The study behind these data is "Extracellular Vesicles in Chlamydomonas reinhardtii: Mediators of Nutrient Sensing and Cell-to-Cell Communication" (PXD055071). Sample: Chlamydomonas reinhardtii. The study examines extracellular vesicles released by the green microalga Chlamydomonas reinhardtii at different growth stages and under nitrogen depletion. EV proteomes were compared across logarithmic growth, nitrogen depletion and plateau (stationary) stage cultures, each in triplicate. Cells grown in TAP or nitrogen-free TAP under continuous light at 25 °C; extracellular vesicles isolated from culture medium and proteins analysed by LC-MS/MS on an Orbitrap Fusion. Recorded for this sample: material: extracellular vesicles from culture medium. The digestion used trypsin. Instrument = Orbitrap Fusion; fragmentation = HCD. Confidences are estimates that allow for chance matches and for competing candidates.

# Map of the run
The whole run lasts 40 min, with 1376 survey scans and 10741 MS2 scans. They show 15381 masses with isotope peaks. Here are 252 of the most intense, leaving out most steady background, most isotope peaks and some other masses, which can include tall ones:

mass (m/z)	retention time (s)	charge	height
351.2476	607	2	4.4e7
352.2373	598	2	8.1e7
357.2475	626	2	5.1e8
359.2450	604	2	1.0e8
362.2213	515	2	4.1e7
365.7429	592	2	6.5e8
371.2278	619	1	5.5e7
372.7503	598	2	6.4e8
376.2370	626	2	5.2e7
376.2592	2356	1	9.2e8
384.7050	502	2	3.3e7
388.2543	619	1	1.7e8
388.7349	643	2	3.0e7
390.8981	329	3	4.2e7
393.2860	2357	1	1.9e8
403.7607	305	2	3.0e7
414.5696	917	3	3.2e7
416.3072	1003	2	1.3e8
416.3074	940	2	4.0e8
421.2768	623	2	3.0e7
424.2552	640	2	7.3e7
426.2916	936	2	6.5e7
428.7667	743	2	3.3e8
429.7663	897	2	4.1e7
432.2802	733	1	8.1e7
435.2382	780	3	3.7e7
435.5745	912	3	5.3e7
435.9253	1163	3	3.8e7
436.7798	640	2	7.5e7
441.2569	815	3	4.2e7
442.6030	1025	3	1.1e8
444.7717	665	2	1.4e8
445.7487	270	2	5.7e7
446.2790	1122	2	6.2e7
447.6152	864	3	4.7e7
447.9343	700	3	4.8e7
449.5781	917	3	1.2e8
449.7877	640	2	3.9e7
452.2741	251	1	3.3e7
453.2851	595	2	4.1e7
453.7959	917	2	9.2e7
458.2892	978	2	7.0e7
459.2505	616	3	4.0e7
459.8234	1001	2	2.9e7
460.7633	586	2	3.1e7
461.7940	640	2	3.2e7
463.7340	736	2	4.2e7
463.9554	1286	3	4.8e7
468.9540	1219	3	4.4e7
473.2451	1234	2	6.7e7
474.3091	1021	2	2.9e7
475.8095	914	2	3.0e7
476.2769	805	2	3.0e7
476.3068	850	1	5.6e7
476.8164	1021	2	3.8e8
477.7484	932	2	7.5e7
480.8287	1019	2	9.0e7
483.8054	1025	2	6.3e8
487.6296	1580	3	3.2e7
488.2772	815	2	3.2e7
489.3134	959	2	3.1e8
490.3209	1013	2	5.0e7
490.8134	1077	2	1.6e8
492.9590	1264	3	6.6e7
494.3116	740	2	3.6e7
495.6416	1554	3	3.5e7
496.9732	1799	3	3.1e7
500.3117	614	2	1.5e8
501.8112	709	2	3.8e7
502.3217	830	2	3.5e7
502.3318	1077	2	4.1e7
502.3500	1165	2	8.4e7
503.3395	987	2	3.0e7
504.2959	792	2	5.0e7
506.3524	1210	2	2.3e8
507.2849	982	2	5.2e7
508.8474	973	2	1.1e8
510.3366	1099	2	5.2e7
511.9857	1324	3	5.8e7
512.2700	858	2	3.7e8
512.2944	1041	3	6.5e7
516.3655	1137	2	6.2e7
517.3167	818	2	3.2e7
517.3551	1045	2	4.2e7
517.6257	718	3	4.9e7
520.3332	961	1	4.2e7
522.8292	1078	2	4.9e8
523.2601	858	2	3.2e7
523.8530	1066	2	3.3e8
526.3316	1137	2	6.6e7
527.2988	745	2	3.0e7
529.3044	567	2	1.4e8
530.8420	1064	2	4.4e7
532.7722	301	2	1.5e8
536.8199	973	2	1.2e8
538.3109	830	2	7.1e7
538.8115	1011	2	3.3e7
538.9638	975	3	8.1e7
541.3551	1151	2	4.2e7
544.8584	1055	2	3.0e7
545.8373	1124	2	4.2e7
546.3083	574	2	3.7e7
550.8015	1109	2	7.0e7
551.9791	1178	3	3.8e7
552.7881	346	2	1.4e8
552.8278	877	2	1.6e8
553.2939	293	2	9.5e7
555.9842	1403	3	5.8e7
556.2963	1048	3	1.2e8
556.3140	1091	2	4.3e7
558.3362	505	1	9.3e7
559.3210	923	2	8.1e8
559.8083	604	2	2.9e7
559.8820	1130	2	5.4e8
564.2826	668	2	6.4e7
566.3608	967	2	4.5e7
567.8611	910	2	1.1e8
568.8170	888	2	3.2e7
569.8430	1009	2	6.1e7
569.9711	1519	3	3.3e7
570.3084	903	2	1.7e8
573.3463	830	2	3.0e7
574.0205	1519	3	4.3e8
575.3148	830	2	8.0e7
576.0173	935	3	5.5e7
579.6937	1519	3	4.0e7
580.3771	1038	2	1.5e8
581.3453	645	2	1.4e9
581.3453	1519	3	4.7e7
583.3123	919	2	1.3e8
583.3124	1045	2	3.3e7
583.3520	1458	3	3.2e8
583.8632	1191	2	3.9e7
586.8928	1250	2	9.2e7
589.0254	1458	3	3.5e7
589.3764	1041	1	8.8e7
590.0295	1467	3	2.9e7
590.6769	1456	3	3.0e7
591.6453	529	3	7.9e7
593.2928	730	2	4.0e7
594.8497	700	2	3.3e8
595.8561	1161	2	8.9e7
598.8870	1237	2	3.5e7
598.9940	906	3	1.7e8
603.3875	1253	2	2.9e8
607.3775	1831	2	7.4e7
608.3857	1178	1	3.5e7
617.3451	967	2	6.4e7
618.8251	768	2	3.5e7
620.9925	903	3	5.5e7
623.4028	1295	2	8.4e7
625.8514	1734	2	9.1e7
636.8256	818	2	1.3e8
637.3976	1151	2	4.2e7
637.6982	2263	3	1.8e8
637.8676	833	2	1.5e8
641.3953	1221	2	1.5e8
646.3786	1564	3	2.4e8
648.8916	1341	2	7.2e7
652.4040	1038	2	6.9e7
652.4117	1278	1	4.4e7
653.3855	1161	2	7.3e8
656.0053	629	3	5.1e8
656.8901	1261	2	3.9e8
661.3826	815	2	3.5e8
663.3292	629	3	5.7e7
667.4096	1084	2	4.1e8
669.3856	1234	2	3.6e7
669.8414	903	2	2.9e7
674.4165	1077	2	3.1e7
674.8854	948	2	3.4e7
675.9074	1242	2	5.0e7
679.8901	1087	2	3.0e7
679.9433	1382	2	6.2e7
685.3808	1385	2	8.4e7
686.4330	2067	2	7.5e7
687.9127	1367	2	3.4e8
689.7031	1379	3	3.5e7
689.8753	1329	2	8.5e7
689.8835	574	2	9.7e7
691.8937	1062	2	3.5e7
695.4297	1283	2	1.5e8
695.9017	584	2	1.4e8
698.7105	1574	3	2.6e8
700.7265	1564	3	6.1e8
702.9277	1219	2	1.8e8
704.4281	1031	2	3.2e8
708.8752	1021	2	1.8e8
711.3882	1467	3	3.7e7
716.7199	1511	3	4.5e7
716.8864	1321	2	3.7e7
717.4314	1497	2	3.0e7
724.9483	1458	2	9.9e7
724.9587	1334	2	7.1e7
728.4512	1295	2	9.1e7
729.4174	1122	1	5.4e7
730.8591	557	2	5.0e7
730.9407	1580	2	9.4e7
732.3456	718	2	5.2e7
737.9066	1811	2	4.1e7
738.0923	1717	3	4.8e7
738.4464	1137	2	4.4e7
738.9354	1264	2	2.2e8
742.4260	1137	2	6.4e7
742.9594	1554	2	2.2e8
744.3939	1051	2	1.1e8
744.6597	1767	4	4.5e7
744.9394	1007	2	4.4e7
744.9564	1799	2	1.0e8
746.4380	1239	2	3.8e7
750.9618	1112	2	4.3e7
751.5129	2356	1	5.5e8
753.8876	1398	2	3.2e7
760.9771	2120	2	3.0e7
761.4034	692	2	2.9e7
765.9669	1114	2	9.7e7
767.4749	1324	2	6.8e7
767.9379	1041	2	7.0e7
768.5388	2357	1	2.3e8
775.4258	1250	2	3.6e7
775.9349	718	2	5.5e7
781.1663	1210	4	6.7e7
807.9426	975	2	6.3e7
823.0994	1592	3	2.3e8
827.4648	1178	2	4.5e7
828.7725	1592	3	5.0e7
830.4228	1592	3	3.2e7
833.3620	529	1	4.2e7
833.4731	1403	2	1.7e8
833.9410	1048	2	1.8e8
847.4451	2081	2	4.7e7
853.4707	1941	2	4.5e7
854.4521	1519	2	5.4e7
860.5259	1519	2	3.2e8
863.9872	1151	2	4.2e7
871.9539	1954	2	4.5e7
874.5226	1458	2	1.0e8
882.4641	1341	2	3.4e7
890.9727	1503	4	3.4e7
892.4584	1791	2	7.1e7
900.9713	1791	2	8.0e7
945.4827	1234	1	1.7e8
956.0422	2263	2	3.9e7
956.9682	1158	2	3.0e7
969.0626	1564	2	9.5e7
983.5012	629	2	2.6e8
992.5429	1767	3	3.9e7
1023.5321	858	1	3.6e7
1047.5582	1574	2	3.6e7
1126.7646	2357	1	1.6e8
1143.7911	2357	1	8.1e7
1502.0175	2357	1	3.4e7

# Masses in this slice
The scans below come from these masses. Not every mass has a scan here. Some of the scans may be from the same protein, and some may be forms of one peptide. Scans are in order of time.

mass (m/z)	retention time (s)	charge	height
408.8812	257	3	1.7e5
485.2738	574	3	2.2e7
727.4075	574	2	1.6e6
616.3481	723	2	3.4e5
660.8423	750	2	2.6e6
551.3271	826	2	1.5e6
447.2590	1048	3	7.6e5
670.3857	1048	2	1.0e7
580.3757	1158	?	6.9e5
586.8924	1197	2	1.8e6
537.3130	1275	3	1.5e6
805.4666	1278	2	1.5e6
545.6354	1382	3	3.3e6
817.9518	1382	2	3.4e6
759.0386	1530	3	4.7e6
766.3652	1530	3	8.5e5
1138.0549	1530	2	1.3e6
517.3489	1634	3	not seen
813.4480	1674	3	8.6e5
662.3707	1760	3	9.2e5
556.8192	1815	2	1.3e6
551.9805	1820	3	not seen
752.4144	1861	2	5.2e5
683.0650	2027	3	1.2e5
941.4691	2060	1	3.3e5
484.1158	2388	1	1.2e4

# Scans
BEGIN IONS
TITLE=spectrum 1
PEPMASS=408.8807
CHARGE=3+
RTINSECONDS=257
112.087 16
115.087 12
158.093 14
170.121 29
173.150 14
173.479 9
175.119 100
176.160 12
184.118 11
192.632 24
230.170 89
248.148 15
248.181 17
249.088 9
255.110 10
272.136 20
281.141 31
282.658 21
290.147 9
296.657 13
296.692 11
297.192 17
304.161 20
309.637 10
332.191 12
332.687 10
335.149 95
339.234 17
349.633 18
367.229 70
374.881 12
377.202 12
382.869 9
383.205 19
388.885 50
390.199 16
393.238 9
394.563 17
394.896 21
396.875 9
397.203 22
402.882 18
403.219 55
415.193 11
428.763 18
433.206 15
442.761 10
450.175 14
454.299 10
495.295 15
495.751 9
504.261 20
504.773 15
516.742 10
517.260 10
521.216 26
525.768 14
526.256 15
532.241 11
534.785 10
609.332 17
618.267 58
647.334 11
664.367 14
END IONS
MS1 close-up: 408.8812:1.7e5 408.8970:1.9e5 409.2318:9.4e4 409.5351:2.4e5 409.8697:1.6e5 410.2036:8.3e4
Peptide: [+229.1629]-YRDDRDR - possible, 60%
Assignments: 175.119 y1 | 230.170 intact tag | 281.141 y4^2+ | 272.136 y2-H2O | 402.882 precursor-H2O^3+ | 390.199 b4^2+ | 112.087 R-NH3 immonium | 664.367 b3 | 158.093 y1-NH3 | 525.768 b6^2+ | 647.334 b3-NH3 | 517.260 b6-NH3^2+ | 332.687 b3^2+ | 393.238 b1 | 290.147 y2

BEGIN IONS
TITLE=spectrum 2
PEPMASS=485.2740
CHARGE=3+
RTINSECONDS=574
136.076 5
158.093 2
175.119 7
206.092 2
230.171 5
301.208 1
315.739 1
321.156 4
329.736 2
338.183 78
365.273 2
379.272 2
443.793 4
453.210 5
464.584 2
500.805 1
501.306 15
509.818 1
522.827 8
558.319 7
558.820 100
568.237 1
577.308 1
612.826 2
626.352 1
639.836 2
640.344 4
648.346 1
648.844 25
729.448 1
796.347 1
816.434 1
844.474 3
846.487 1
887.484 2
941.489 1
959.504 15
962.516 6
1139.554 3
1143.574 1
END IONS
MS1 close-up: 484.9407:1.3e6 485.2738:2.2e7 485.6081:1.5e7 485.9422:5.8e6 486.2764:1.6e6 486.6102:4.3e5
Peptide: [+229.1629]-AK[+229.1629]VEDDYR - confident, 99%
Assignments: 558.820 b6^2+ | 338.183 y2 | 501.306 b5^2+ | 175.119 y1 | 453.210 y3 | 230.171 intact tag | 136.076 Y immonium | 321.156 y2-NH3 | 443.793 b4^2+ | 158.093 y1-NH3 | 329.736 b2^2+ | 379.272 b3^2+ | 301.208 b1 | 568.237 y4 | 577.308 y7^2+ | 796.347 y6

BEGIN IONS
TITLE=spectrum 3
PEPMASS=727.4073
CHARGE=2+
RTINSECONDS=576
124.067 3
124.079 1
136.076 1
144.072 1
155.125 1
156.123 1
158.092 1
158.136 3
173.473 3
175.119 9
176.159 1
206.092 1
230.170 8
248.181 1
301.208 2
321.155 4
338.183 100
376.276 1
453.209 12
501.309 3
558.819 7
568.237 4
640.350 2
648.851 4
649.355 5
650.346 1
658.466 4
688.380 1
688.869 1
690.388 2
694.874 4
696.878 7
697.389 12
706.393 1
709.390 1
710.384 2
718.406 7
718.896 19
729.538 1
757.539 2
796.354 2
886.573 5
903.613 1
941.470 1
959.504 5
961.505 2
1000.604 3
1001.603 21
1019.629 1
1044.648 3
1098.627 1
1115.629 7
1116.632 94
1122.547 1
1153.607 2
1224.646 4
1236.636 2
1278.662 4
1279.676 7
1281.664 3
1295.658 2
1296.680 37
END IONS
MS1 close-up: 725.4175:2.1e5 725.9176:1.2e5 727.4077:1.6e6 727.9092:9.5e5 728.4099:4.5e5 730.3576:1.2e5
The same neutral mass as scan 2, in a different charge state and at about the same time. The peaks in common include that scan's b1, b5^2+, b6^2+, y1, y2, y3, y4 and y6.
Peptide: [+229.1629]-AK[+229.1629]VEDDYR - confident, 99%
Assignments: 338.183 y2 | 1116.632 b6 | 1001.603 b5 | 718.896 precursor-NH3^2+ | 453.209 y3 | 175.119 y1 | 230.170 intact tag | 718.406 precursor-H2O^2+ | 558.819 b6^2+ | 886.573 b4 | 658.466 b2 | 568.237 y4 | 321.155 y2-NH3 | 501.309 b5^2+ | 1153.607 y7 | 301.208 b1 | 757.539 b3 | 796.354 y6 | 640.350 b7^2+ | 1098.627 b6-H2O | 158.092 y1-NH3 | 729.538 a3 | 136.076 Y immonium

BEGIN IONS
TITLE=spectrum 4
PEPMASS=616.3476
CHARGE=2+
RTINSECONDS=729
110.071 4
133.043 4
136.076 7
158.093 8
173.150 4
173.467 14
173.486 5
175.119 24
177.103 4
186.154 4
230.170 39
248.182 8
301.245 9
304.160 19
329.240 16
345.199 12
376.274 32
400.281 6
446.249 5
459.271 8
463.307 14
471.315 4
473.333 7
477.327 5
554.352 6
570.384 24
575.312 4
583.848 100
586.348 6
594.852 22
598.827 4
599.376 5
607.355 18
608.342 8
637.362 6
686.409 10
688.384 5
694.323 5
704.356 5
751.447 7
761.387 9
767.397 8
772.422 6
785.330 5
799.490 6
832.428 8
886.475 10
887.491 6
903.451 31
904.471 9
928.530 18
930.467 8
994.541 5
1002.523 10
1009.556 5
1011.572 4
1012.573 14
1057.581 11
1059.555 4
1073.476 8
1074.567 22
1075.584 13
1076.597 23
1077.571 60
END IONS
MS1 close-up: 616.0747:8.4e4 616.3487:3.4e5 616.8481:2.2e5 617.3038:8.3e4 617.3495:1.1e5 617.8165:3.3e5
Peptide: [+229.1629]-VAAGASLEER - confident, 99%
Assignments: 230.170 intact tag | 903.451 y9 | 175.119 y1 | 304.160 y2 | 928.530 b8 | 329.240 b1 | 1057.581 b9 | 686.409 b6 | 301.245 a1 | 761.387 y7 | 832.428 y8 | 158.093 y1-NH3 | 799.490 b7 | 400.281 b2 | 704.356 y6 | 599.376 b5 | 471.315 b3

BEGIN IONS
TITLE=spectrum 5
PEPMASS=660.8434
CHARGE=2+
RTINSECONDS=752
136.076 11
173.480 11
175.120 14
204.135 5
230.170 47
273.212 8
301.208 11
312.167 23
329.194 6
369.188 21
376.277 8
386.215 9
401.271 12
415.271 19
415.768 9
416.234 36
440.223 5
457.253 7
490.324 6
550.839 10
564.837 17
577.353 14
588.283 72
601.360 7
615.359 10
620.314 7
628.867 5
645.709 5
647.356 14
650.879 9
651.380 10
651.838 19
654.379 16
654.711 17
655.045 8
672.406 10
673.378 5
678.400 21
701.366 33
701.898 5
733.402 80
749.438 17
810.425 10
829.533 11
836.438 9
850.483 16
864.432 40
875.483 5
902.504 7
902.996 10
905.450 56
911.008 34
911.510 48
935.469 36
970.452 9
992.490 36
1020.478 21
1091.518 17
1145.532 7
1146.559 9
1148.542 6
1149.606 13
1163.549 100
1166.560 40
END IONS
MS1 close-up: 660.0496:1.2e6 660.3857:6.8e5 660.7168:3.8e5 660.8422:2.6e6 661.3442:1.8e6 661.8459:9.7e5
Peptide: [+229.1629]-ADGDLYAGPGR - confident, 99%
Assignments: 733.402 y7 | 588.283 b4 | 905.450 y9 | 230.170 intact tag | 864.432 b6 | 935.469 b7 | 992.490 b8 | 416.234 b2 | 701.366 b5 | 312.167 y3-NH3 | 1020.478 y10 | 369.188 y4-NH3 | 651.838 precursor-H2O^2+ | 175.120 y1 | 301.208 b1 | 136.076 Y immonium | 1146.559 b10 | 386.215 y4 | 836.438 a6 | 273.212 a1 | 457.253 y5 | 620.314 y6 | 329.194 y3 | 440.223 y5-NH3 | 673.378 a5

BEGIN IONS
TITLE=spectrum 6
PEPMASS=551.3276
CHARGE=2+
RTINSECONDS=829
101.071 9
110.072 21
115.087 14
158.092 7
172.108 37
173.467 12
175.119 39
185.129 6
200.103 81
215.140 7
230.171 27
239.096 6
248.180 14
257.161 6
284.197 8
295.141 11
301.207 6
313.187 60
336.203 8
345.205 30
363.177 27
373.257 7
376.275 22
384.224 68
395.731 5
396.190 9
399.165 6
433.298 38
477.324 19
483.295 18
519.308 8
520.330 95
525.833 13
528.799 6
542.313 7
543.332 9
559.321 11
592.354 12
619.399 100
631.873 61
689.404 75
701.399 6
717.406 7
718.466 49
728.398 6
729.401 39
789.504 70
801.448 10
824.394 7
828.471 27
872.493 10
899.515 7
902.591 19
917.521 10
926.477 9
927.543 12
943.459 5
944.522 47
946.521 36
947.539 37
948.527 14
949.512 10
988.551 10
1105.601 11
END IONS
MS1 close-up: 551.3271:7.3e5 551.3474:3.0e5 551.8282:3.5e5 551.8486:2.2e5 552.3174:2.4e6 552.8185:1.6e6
Peptide: [+229.1629]-ALEGEVVR - probable, 90%
Assignments: 175.119 y1 | 729.401 b5 | 828.471 b6 | 230.171 intact tag | 927.543 b7 | 559.321 y5 | 801.448 y7 | 543.332 b3 | 158.092 y1-NH3 | 373.257 y3 | 257.161 y2-NH3 | 301.207 b1

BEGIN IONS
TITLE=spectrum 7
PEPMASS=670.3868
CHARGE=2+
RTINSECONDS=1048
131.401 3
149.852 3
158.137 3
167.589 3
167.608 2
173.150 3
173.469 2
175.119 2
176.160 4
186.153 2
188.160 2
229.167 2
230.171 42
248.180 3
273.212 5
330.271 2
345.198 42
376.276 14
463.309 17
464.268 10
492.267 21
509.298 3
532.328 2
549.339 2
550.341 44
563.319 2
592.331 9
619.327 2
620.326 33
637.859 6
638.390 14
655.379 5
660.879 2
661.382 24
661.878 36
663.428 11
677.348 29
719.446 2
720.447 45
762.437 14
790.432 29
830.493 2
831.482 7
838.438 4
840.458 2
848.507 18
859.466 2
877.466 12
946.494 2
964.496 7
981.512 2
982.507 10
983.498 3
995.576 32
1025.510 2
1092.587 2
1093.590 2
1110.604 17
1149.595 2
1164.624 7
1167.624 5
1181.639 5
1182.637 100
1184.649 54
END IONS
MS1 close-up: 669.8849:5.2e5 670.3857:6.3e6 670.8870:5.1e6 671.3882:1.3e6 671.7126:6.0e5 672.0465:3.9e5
Peptide: [+229.1629]-DFQGISSK[+229.1629] - confident, 99%
Assignments: 720.447 y5 | 550.341 y3 | 345.198 b1 | 230.171 intact tag | 661.878 precursor-NH3^2+ | 620.326 b3 | 995.576 y7 | 790.432 b5 | 677.348 b4 | 661.382 precursor-H2O^2+ | 492.267 b2 | 848.507 y6 | 463.309 y2 | 762.437 a5 | 376.276 y1 | 877.466 b6 | 663.428 y4 | 464.268 a2 | 592.331 a3 | 831.482 y6-NH3 | 964.496 b7 | 946.494 b7-H2O | 830.493 y6-H2O | 532.328 y3-H2O

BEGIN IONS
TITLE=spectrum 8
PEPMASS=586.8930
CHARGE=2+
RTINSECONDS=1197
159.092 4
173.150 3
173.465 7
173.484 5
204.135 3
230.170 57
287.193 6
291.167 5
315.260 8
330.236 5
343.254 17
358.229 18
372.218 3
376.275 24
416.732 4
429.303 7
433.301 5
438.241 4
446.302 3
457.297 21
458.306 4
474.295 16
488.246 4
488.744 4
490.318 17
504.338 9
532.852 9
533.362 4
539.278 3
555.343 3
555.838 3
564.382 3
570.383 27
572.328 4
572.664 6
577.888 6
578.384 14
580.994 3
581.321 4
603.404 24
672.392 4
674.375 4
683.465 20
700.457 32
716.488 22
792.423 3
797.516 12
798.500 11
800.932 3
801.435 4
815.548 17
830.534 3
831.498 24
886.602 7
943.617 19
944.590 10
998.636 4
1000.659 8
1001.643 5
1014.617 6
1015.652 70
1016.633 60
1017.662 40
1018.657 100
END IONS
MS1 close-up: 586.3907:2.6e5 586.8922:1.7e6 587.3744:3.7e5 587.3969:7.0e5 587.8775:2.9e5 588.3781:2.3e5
Peptide: [+229.1629]-GAVLLNK[+229.1629] - confident, 99%
Assignments: 230.170 intact tag | 570.383 b4 | 376.275 y1 | 603.404 y3 | 716.488 y4 | 457.297 b3 | 683.465 b5 | 358.229 b2 | 490.318 y2 | 815.548 y5 | 578.384 precursor-NH3^2+ | 797.516 b6 | 429.303 a3 | 886.602 y6 | 287.193 b1 | 577.888 precursor-H2O^2+ | 330.236 a2

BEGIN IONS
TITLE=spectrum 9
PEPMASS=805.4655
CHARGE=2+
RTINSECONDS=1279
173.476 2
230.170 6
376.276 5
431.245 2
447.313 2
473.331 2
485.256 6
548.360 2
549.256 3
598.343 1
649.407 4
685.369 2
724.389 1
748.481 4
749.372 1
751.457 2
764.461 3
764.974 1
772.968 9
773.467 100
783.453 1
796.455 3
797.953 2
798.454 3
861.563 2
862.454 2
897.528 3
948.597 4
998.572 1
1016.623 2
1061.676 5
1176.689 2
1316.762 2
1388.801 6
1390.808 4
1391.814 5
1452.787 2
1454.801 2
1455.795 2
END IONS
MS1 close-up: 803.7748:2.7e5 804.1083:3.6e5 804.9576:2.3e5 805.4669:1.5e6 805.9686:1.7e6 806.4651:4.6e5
Peptide: [+229.1629]-GM[+15.9949]DISIVTTAK[+229.1629] - confident, 99%
Assignments: 773.467 precursor-CH4SO^2+ | 230.170 intact tag | 485.256 b3-CH4SO | 1061.676 y8 | 376.276 y1 | 948.597 y7 | 748.481 y5 | 649.407 y4 | 549.256 b3 | 798.454 b6-CH4SO | 796.455 precursor-H2O^2+ | 897.528 b7-CH4SO | 548.360 y3 | 447.313 y2 | 685.369 b5-CH4SO | 861.563 y6 | 862.454 b6 | 1176.689 y9 | 598.343 b4-CH4SO | 749.372 b5 | 998.572 b8-CH4SO

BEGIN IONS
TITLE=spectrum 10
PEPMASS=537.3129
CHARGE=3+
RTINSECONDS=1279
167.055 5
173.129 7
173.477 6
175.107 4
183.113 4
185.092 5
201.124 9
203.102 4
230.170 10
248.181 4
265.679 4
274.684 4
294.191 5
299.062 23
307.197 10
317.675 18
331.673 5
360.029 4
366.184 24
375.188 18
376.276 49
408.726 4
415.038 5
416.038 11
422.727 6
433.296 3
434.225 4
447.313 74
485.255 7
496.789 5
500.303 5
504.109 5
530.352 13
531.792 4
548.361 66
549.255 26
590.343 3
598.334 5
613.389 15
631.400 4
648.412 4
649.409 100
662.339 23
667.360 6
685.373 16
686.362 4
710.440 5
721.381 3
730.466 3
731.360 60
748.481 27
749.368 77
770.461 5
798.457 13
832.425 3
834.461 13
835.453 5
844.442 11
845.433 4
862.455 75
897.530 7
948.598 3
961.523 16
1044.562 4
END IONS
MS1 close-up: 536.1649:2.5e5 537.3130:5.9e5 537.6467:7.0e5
The same neutral mass as scan 9, in a different charge state and at about the same time. Shared peaks include that scan's b5, b6, y1, y2, y3, y4, y5 and y7.
Peptide: [+229.1629]-GM[+15.9949]DISIVTTAK[+229.1629] - confident, 99%
Assignments: 649.409 y4 | 749.368 b5 | 862.455 b6 | 447.313 y2 | 548.361 y3 | 731.360 b5-H2O | 376.276 y1 | 748.481 y5 | 549.255 b3 | 662.339 b4 | 961.523 b7 | 685.373 b5-CH4SO | 834.461 a6 | 798.457 b6-CH4SO | 530.352 y3-H2O | 844.442 b6-H2O | 230.170 intact tag | 201.124 internal IS | 897.530 b7-CH4SO | 173.129 internal IS-CO | 485.255 b3-CH4SO | 185.092 internal TT-H2O | 175.107 internal TT-CO | 265.679 y3-H2O^2+ | 183.113 internal IS-H2O | 631.400 y4-H2O | 1044.562 b8-H2O | 434.225 b2 | 203.102 internal TT | 274.684 y3^2+ | 948.598 y7 | 730.466 y5-H2O | 721.381 a5

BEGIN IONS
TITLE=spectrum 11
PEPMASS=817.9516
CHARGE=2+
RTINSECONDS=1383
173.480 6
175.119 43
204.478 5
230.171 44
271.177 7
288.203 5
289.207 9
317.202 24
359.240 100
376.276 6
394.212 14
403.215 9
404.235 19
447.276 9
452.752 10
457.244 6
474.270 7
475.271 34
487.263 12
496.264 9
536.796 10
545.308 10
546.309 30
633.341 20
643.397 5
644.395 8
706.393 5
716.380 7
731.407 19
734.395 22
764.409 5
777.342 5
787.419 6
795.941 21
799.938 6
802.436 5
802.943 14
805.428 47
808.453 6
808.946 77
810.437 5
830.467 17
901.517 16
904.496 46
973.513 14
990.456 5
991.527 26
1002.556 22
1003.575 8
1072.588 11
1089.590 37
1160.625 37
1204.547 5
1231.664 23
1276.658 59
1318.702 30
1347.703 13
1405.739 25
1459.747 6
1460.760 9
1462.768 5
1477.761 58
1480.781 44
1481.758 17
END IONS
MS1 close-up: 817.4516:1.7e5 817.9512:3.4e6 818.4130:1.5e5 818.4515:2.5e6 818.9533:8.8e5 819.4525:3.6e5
Peptide: [+229.1629]-SSAASTAVSVADAIR - confident, 99%
Assignments: 359.240 y3 | 808.946 precursor-H2O^2+ | 1276.658 b12 | 805.428 b7 | 904.496 b8 | 230.171 intact tag | 175.119 y1 | 1089.590 y11 | 1160.625 y12 | 475.271 b3 | 1318.702 y14 | 546.309 b4 | 991.527 b9 | 317.202 b1 | 1231.664 y13 | 1002.556 y10 | 734.395 b6 | 633.341 b5 | 404.235 b2 | 731.407 y7 | 830.467 y8 | 901.517 y9 | 973.513 b9-H2O | 1347.703 b13 | 1072.588 b10-H2O | 545.308 y5 | 1460.760 b14 | 289.207 a1 | 447.276 a3 | 474.270 y4 | 271.177 y2-NH3 | 716.380 b6-H2O | 457.244 y4-NH3 | 787.419 b7-H2O | 706.393 a6 | 288.203 y2

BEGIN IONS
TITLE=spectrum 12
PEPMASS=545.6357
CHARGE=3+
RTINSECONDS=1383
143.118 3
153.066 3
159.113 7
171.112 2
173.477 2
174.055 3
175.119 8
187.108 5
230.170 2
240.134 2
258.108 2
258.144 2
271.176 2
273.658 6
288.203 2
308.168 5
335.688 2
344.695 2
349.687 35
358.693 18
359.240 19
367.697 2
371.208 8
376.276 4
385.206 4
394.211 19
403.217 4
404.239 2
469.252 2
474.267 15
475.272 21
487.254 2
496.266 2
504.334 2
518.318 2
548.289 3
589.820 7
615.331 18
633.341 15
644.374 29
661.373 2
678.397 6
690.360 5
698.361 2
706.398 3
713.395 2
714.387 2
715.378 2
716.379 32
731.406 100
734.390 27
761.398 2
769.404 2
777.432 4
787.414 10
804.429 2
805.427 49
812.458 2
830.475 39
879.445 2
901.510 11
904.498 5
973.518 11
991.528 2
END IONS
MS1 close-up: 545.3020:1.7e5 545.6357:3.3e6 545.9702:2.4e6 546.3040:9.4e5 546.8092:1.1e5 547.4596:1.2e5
Same neutral mass as scan 11, in a different charge state and at about the same time. Recurring here: that scan's b9, y1, y2, y3, y4, y7, y8 and y9.
Peptide: [+229.1629]-SSAASTAVSVADAIR - confident, 99%
Assignments: 731.406 y7 | 805.427 b7 | 830.475 y8 | 716.379 b6-H2O | 644.374 y6 | 734.390 b6 | 475.272 b3 | 359.240 y3 | 615.331 b5-H2O | 474.267 y4 | 633.341 b5 | 973.518 b9-H2O | 901.510 y9 | 787.414 b7-H2O | 175.119 y1 | 159.113 internal VS-CO | 187.108 internal VS | 904.498 b8 | 777.432 a7 | 706.398 a6 | 143.118 internal AV-CO | 713.395 y7-H2O | 240.134 internal AVS-H2O | 230.170 intact tag | 991.528 b9 | 288.203 y2 | 404.239 b2 | 812.458 y8-H2O | 258.108 internal ADA | 271.176 y2-NH3 | 171.112 internal AV | 258.144 internal AVS

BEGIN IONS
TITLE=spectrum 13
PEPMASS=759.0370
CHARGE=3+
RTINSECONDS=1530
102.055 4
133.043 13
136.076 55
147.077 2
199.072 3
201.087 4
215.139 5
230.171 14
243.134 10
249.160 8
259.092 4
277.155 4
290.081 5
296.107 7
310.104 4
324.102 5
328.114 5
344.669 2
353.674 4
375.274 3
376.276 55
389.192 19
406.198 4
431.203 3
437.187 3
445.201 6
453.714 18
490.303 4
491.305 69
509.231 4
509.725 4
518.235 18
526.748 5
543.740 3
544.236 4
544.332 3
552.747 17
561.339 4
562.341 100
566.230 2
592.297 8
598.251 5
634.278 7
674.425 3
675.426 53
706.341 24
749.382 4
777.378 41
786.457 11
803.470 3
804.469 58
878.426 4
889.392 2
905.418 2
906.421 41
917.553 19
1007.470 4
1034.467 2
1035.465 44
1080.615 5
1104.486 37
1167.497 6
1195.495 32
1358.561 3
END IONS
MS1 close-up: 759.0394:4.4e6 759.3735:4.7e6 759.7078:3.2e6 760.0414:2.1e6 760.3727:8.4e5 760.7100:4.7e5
Peptide: [+229.1629]-TC[+57.0215]TNAEEC[+57.0215]YIELADK[+229.1629] - confident, 99%
Assignments: 562.341 y3 | 491.305 y2 | 804.469 y5 | 376.276 y1 | 136.076 Y immonium | 675.426 y4 | 1035.465 b7 | 906.421 b6 | 777.378 b5 | 1195.495 b8 | 706.341 b4 | 917.553 y6 | 230.171 intact tag | 133.043 C(cam) immonium | 786.457 y5-H2O | 243.134 internal IE | 249.160 internal YI-CO | 592.297 b3 | 296.107 internal C[+57.0215]Y-CO | 1167.497 a8 | 324.102 internal C[+57.0215]Y | 215.139 internal IE-CO | 1080.615 y7 | 290.081 internal EC[+57.0215] | 102.055 E immonium | 259.092 internal EE | 1007.470 a7 | 277.155 internal YI | 201.087 internal AE | 878.426 a6 | 406.198 internal YIE | 749.382 a5 | 437.187 internal C[+57.0215]YI | 1358.561 b9 | 544.332 y3-H2O | 889.392 b6-NH3 | 566.230 internal EC[+57.0215]YI

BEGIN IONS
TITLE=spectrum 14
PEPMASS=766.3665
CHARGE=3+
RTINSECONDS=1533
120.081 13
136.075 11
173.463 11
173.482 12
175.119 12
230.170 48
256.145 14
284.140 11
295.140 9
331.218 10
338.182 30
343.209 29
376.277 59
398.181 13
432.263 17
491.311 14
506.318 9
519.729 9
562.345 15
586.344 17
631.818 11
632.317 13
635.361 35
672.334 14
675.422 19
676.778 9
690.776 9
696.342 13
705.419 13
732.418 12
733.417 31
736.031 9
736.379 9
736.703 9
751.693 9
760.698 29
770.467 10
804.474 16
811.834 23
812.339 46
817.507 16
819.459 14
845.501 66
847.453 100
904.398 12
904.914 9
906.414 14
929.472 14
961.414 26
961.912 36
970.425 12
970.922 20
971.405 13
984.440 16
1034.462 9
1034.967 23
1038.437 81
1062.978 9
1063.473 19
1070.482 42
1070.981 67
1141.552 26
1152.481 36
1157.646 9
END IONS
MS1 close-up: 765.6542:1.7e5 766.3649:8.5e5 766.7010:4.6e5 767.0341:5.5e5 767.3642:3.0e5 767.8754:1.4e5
Peptide: [+229.1629]-TC[+57.0215]TNAEEC[+57.0215]YIELADK[+229.1629] plus a sodium ion in place of a proton (+21.982 Da), site not determined - possible, 40%
Assignments: 376.277 y1 | 230.170 intact tag | 760.698 precursor-NH3^3+ | 675.422 y4 | 804.474 y5 | 562.345 y3 | 491.311 y2 | 906.414 b6 | 696.342 y9^2+ | 136.075 Y immonium | 331.218 b1

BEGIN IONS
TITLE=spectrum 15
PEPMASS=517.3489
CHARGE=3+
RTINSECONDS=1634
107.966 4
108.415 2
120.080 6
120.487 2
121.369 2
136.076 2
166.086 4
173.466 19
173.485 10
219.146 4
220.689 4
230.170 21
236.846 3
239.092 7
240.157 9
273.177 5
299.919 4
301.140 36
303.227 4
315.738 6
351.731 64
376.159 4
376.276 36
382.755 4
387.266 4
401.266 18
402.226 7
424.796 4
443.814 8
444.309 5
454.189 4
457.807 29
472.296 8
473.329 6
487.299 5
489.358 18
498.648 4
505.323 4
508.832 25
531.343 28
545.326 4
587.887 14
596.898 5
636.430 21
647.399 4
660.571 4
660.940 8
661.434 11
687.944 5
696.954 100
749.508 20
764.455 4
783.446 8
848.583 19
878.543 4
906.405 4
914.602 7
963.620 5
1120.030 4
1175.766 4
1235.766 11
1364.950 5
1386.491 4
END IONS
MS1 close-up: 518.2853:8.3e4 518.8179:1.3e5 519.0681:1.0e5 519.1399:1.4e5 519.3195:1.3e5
Peptide: [+229.1629]-K[+229.1629]DVLFLK[+229.1629] - confident, 99%
Assignments: 351.731 b2^2+ | 376.276 y1 | 457.807 b4^2+ | 531.343 b5^2+ | 636.430 y3 | 230.170 intact tag | 749.508 y4 | 848.583 y5 | 401.266 b3^2+ | 489.358 y2 | 587.887 b6^2+ | 914.602 b4 | 120.080 F immonium | 963.620 y6 | 424.796 y5^2+

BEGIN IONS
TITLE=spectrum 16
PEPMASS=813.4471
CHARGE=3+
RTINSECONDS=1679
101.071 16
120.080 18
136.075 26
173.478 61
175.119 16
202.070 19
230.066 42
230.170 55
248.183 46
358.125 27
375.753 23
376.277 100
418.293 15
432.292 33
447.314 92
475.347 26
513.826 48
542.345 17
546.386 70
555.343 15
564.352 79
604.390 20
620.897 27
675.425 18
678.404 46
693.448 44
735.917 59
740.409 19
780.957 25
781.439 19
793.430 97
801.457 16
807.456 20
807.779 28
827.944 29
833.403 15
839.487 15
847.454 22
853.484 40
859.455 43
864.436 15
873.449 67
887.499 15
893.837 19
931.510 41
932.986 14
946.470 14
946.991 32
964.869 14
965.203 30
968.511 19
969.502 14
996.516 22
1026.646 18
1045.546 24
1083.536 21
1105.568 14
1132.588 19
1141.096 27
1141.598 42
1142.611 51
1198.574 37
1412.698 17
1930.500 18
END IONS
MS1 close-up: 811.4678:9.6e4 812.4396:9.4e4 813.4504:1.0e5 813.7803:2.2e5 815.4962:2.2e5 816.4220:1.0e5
Peptide: [+229.1629]-K[+229.1629]YIYTIDDDC[+57.0215]FVAK[+229.1629] - confident, 99%
Assignments: 376.277 y1 | 793.430 b9^2+ | 447.314 y2 | 564.352 b5^2+ | 546.386 y3 | 873.449 b10^2+ | 735.917 b8^2+ | 230.170 intact tag | 513.826 b4^2+ | 678.404 b7^2+ | 693.448 y4 | 853.484 y5 | 1198.574 y8 | 432.292 b3^2+ | 946.991 b11^2+ | 807.779 precursor-NH3^3+ | 620.897 b6^2+ | 136.075 Y immonium | 375.753 b2^2+ | 996.516 b12^2+ | 1083.536 y7 | 807.456 precursor-H2O^3+ | 968.511 y6 | 120.080 F immonium | 1026.646 b4 | 1412.698 y10 | 555.343 b5-H2O^2+ | 864.436 b10-H2O^2+

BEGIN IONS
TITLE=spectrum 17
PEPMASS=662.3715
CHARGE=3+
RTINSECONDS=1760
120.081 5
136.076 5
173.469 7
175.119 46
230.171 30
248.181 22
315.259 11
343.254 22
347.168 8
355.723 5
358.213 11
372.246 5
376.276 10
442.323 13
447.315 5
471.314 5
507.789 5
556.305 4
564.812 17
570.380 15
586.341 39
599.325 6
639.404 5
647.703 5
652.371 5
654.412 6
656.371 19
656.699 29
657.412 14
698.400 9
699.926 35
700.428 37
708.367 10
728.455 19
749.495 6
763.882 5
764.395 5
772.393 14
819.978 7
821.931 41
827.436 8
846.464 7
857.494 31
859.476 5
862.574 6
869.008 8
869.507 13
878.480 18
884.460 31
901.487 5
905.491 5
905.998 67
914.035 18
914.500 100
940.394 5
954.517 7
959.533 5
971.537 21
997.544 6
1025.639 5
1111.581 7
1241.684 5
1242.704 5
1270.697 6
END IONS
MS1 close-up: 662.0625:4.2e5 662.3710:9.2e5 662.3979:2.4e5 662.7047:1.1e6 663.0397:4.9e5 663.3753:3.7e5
Peptide: [+229.1629]-IVQSAENLGEVLRGDR - confident, 99%
Assignments: 905.998 b15^2+ | 175.119 y1 | 821.931 y15^2+ | 857.494 b6 | 884.460 y8-NH3 | 230.171 intact tag | 656.699 precursor-NH3^3+ | 343.254 b1 | 971.537 b7 | 728.455 b5 | 656.371 precursor-H2O^3+ | 564.812 y10^2+ | 570.380 b3 | 657.412 b4 | 772.393 y14^2+ | 442.323 b2 | 358.213 y6^2+ | 315.259 a1 | 708.367 y13^2+ | 698.400 y6-NH3 | 827.436 y7-NH3 | 347.168 y3 | 819.978 b13^2+ | 954.517 b7-NH3 | 1111.581 y10-NH3 | 599.325 y5-NH3 | 1270.697 b10 | 997.544 y9-NH3 | 901.487 y8 | 507.789 y9^2+ | 639.404 b4-H2O | 763.882 y14-NH3^2+

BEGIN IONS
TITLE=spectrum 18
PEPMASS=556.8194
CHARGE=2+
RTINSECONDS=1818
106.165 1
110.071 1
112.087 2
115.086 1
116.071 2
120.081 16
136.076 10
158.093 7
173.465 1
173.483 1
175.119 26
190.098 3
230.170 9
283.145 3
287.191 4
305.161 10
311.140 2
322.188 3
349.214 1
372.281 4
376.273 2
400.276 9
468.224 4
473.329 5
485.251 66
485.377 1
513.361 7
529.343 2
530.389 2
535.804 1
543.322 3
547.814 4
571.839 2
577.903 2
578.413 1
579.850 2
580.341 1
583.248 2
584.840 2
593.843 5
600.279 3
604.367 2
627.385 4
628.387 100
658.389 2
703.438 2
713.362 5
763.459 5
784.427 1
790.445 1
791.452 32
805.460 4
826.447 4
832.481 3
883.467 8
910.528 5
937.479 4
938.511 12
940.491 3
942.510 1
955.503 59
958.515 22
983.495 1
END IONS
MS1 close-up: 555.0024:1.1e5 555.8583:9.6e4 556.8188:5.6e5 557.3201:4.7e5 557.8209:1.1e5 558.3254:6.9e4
Peptide: [+229.1629]-GLLDYFR - confident, 99%
Assignments: 628.387 b4 | 485.251 y3 | 791.452 b5 | 175.119 y1 | 120.081 F immonium | 938.511 b6 | 305.161 y2-NH3 | 136.076 Y immonium | 230.170 intact tag | 400.276 b2 | 513.361 b3 | 158.093 y1-NH3 | 763.459 a5 | 910.528 a6 | 713.362 y5 | 287.191 b1 | 468.224 y3-NH3 | 372.281 a2 | 547.814 precursor-H2O^2+ | 826.447 y6 | 600.279 y4 | 322.188 y2 | 283.145 internal YF-CO | 112.087 R-NH3 immonium | 583.248 y4-NH3 | 311.140 internal YF

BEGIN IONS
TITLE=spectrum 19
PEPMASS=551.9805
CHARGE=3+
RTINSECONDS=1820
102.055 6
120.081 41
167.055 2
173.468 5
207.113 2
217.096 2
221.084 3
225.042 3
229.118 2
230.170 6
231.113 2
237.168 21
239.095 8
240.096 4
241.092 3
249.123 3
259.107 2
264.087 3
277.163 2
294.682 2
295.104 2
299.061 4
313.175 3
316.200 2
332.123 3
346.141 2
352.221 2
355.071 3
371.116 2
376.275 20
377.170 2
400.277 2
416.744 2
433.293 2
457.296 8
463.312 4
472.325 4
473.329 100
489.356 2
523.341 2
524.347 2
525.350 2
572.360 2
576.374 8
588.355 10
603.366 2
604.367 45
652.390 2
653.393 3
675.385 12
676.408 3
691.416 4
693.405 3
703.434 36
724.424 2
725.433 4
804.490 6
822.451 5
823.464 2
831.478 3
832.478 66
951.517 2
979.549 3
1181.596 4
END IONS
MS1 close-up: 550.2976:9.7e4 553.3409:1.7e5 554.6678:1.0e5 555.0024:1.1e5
Peptide: [+229.1629]-GLGFVEFSDPK[+229.1629] - confident, 99%
Assignments: 473.329 y2 | 832.478 b6 | 604.367 b4 | 120.081 F immonium | 703.434 b5 | 237.168 y2^2+ | 376.275 y1 | 675.385 y4 | 588.355 y3 | 576.374 a4 | 457.296 b3 | 102.055 E immonium | 230.170 intact tag | 822.451 y5 | 1181.596 b9 | 979.549 b7 | 294.682 y3^2+ | 400.277 b2 | 229.118 internal VE | 951.517 y6

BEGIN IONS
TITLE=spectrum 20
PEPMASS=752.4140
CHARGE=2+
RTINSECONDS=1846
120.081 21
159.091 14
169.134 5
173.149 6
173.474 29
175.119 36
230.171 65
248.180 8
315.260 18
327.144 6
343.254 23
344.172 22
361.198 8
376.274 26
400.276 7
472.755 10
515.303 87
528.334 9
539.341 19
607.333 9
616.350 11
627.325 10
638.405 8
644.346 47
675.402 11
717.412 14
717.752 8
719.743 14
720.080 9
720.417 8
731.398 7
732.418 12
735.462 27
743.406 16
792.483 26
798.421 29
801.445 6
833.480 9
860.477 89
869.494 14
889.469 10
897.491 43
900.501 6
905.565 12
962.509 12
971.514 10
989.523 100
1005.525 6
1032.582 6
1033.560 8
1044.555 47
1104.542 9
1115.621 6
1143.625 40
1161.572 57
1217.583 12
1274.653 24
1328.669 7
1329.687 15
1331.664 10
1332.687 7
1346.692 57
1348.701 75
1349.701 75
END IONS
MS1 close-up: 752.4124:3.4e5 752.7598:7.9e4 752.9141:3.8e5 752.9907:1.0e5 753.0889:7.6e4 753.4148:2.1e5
Peptide: [+229.1629]-LGDEPGVFVWR - confident, 99%
Assignments: 989.523 y8 | 860.477 y7 | 515.303 b3 | 230.171 intact tag | 1161.572 y10 | 644.346 b4 | 1044.555 b8 | 897.491 b7 | 1143.625 b9 | 175.119 y1 | 798.421 b6 | 343.254 b1 | 344.172 y2-NH3 | 120.081 F immonium | 315.260 a1 | 743.406 precursor-H2O^2+ | 869.494 a7 | 159.091 W immonium | 616.350 a4 | 971.514 y8-H2O | 1104.542 y9 | 607.333 y4 | 361.198 y2 | 400.276 b2

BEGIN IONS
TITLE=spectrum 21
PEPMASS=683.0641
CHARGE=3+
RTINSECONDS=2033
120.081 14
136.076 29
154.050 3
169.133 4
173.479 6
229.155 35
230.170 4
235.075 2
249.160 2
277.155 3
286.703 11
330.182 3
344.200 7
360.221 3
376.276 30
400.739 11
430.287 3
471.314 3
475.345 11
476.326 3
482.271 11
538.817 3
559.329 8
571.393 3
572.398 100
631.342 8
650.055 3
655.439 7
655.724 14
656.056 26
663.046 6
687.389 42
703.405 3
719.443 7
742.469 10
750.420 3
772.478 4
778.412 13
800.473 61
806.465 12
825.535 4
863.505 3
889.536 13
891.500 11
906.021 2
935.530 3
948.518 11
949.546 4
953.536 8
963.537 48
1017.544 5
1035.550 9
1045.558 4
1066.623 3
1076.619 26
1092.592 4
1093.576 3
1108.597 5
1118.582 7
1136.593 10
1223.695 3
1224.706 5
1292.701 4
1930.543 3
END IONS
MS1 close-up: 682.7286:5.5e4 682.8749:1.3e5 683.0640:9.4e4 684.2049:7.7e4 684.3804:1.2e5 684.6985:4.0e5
Peptide: [+229.1629]-VNM[+15.9949]ILDNLPVAM[+15.9949]VK[+229.1629] - probable, 90%
Assignments: 376.276 y1 | 889.536 y6 | 475.345 y2 | 1045.558 b7 | 825.535 y6-CH4SO | 230.170 intact tag | 703.405 b4

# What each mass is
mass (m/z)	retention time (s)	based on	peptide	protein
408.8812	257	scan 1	[+229.1629]-YRDDRDR (uncertain)	RRM domain-containing protein (A0A2K3E780), if the peptide is right
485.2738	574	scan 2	[+229.1629]-AK[+229.1629]VEDDYR	Transmembrane 9 superfamily member (A8IIL1)
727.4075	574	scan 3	[+229.1629]-AK[+229.1629]VEDDYR	Transmembrane 9 superfamily member (A8IIL1)
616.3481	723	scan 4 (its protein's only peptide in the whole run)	[+229.1629]-VAAGASLEER	C2 domain-containing protein (A0A2K3CTH6) (rests on one peptide)
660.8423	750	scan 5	[+229.1629]-ADGDLYAGPGR	Uncharacterized protein (A0A2K3DJP6)
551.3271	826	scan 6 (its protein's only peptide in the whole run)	[+229.1629]-ALEGEVVR	AP complex subunit sigma (A8IH35) (rests on one peptide)
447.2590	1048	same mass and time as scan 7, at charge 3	[+229.1629]-DFQGISSK[+229.1629]	rpl5
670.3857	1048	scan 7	[+229.1629]-DFQGISSK[+229.1629]	rpl5
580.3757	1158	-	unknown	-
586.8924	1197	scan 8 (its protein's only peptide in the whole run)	[+229.1629]-GAVLLNK[+229.1629]	4-hydroxy-tetrahydrodipicolinate synthase (A0A2K3E2N0) (rests on one peptide)
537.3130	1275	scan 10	[+229.1629]-GM[+15.9949]DISIVTTAK[+229.1629]	rpl5
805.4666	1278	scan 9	[+229.1629]-GM[+15.9949]DISIVTTAK[+229.1629]	rpl5
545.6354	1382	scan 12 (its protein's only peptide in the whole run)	[+229.1629]-SSAASTAVSVADAIR	NADP-mdh (rests on one peptide)
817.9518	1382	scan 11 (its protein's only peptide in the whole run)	[+229.1629]-SSAASTAVSVADAIR	NADP-mdh (rests on one peptide)
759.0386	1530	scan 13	[+229.1629]-TC[+57.0215]TNAEEC[+57.0215]YIELADK[+229.1629]	EZY11
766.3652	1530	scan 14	[+229.1629]-TC[+57.0215]TNAEEC[+57.0215]YIELADK[+229.1629] and a sodium ion in place of a proton (+21.982 Da), position not fixed by the fragments (only a guess)	EZY11, if the peptide is right
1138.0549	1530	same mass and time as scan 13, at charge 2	[+229.1629]-TC[+57.0215]TNAEEC[+57.0215]YIELADK[+229.1629]	EZY11
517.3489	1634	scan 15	[+229.1629]-K[+229.1629]DVLFLK[+229.1629]	Transmembrane 9 superfamily member (A8IIL1)
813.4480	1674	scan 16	[+229.1629]-K[+229.1629]YIYTIDDDC[+57.0215]FVAK[+229.1629]	EZY11
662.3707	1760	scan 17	[+229.1629]-IVQSAENLGEVLRGDR	Transmembrane 9 superfamily member (A8IIL1)
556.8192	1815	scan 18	[+229.1629]-GLLDYFR	Uncharacterized protein (A0A2K3DJP6)
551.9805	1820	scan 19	[+229.1629]-GLGFVEFSDPK[+229.1629]	RRM domain-containing protein (A0A2K3E780)
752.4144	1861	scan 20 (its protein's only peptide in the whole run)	[+229.1629]-LGDEPGVFVWR	Serine/threonine-protein phosphatase (A0A2K3E839) (rests on one peptide)
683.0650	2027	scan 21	[+229.1629]-VNM[+15.9949]ILDNLPVAM[+15.9949]VK[+229.1629]	Transmembrane 9 superfamily member (A8IIL1)
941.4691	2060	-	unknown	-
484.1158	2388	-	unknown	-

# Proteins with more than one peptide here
- Scans 2, 3, 15, 17 and 21: 4 peptides of Transmembrane 9 superfamily member (CHLRE_10g439850v5, A8IIL1). These scans cover residues 34-40, 66-81 and 116-137 of its 639 residues.
- Scans 5 and 18: 2 peptides of Uncharacterized protein (CHLRE_07g327900v5, A0A2K3DJP6). These scans cover residues 104-114 and 143-149 of its 497 residues.
- Scans 7, 9 and 10: 2 peptides of Large ribosomal subunit protein uL5c (rpl5, Q8HTL1). These scans cover residues 114-121 and 152-162 of its 179 residues.
- Scans 13 and 16: 2 peptides of UDP-arabinopyranose mutase (EZY11, A2PZC2). These scans cover residues 91-104 and 295-309 of its 344 residues. Scan 14 may belong here too.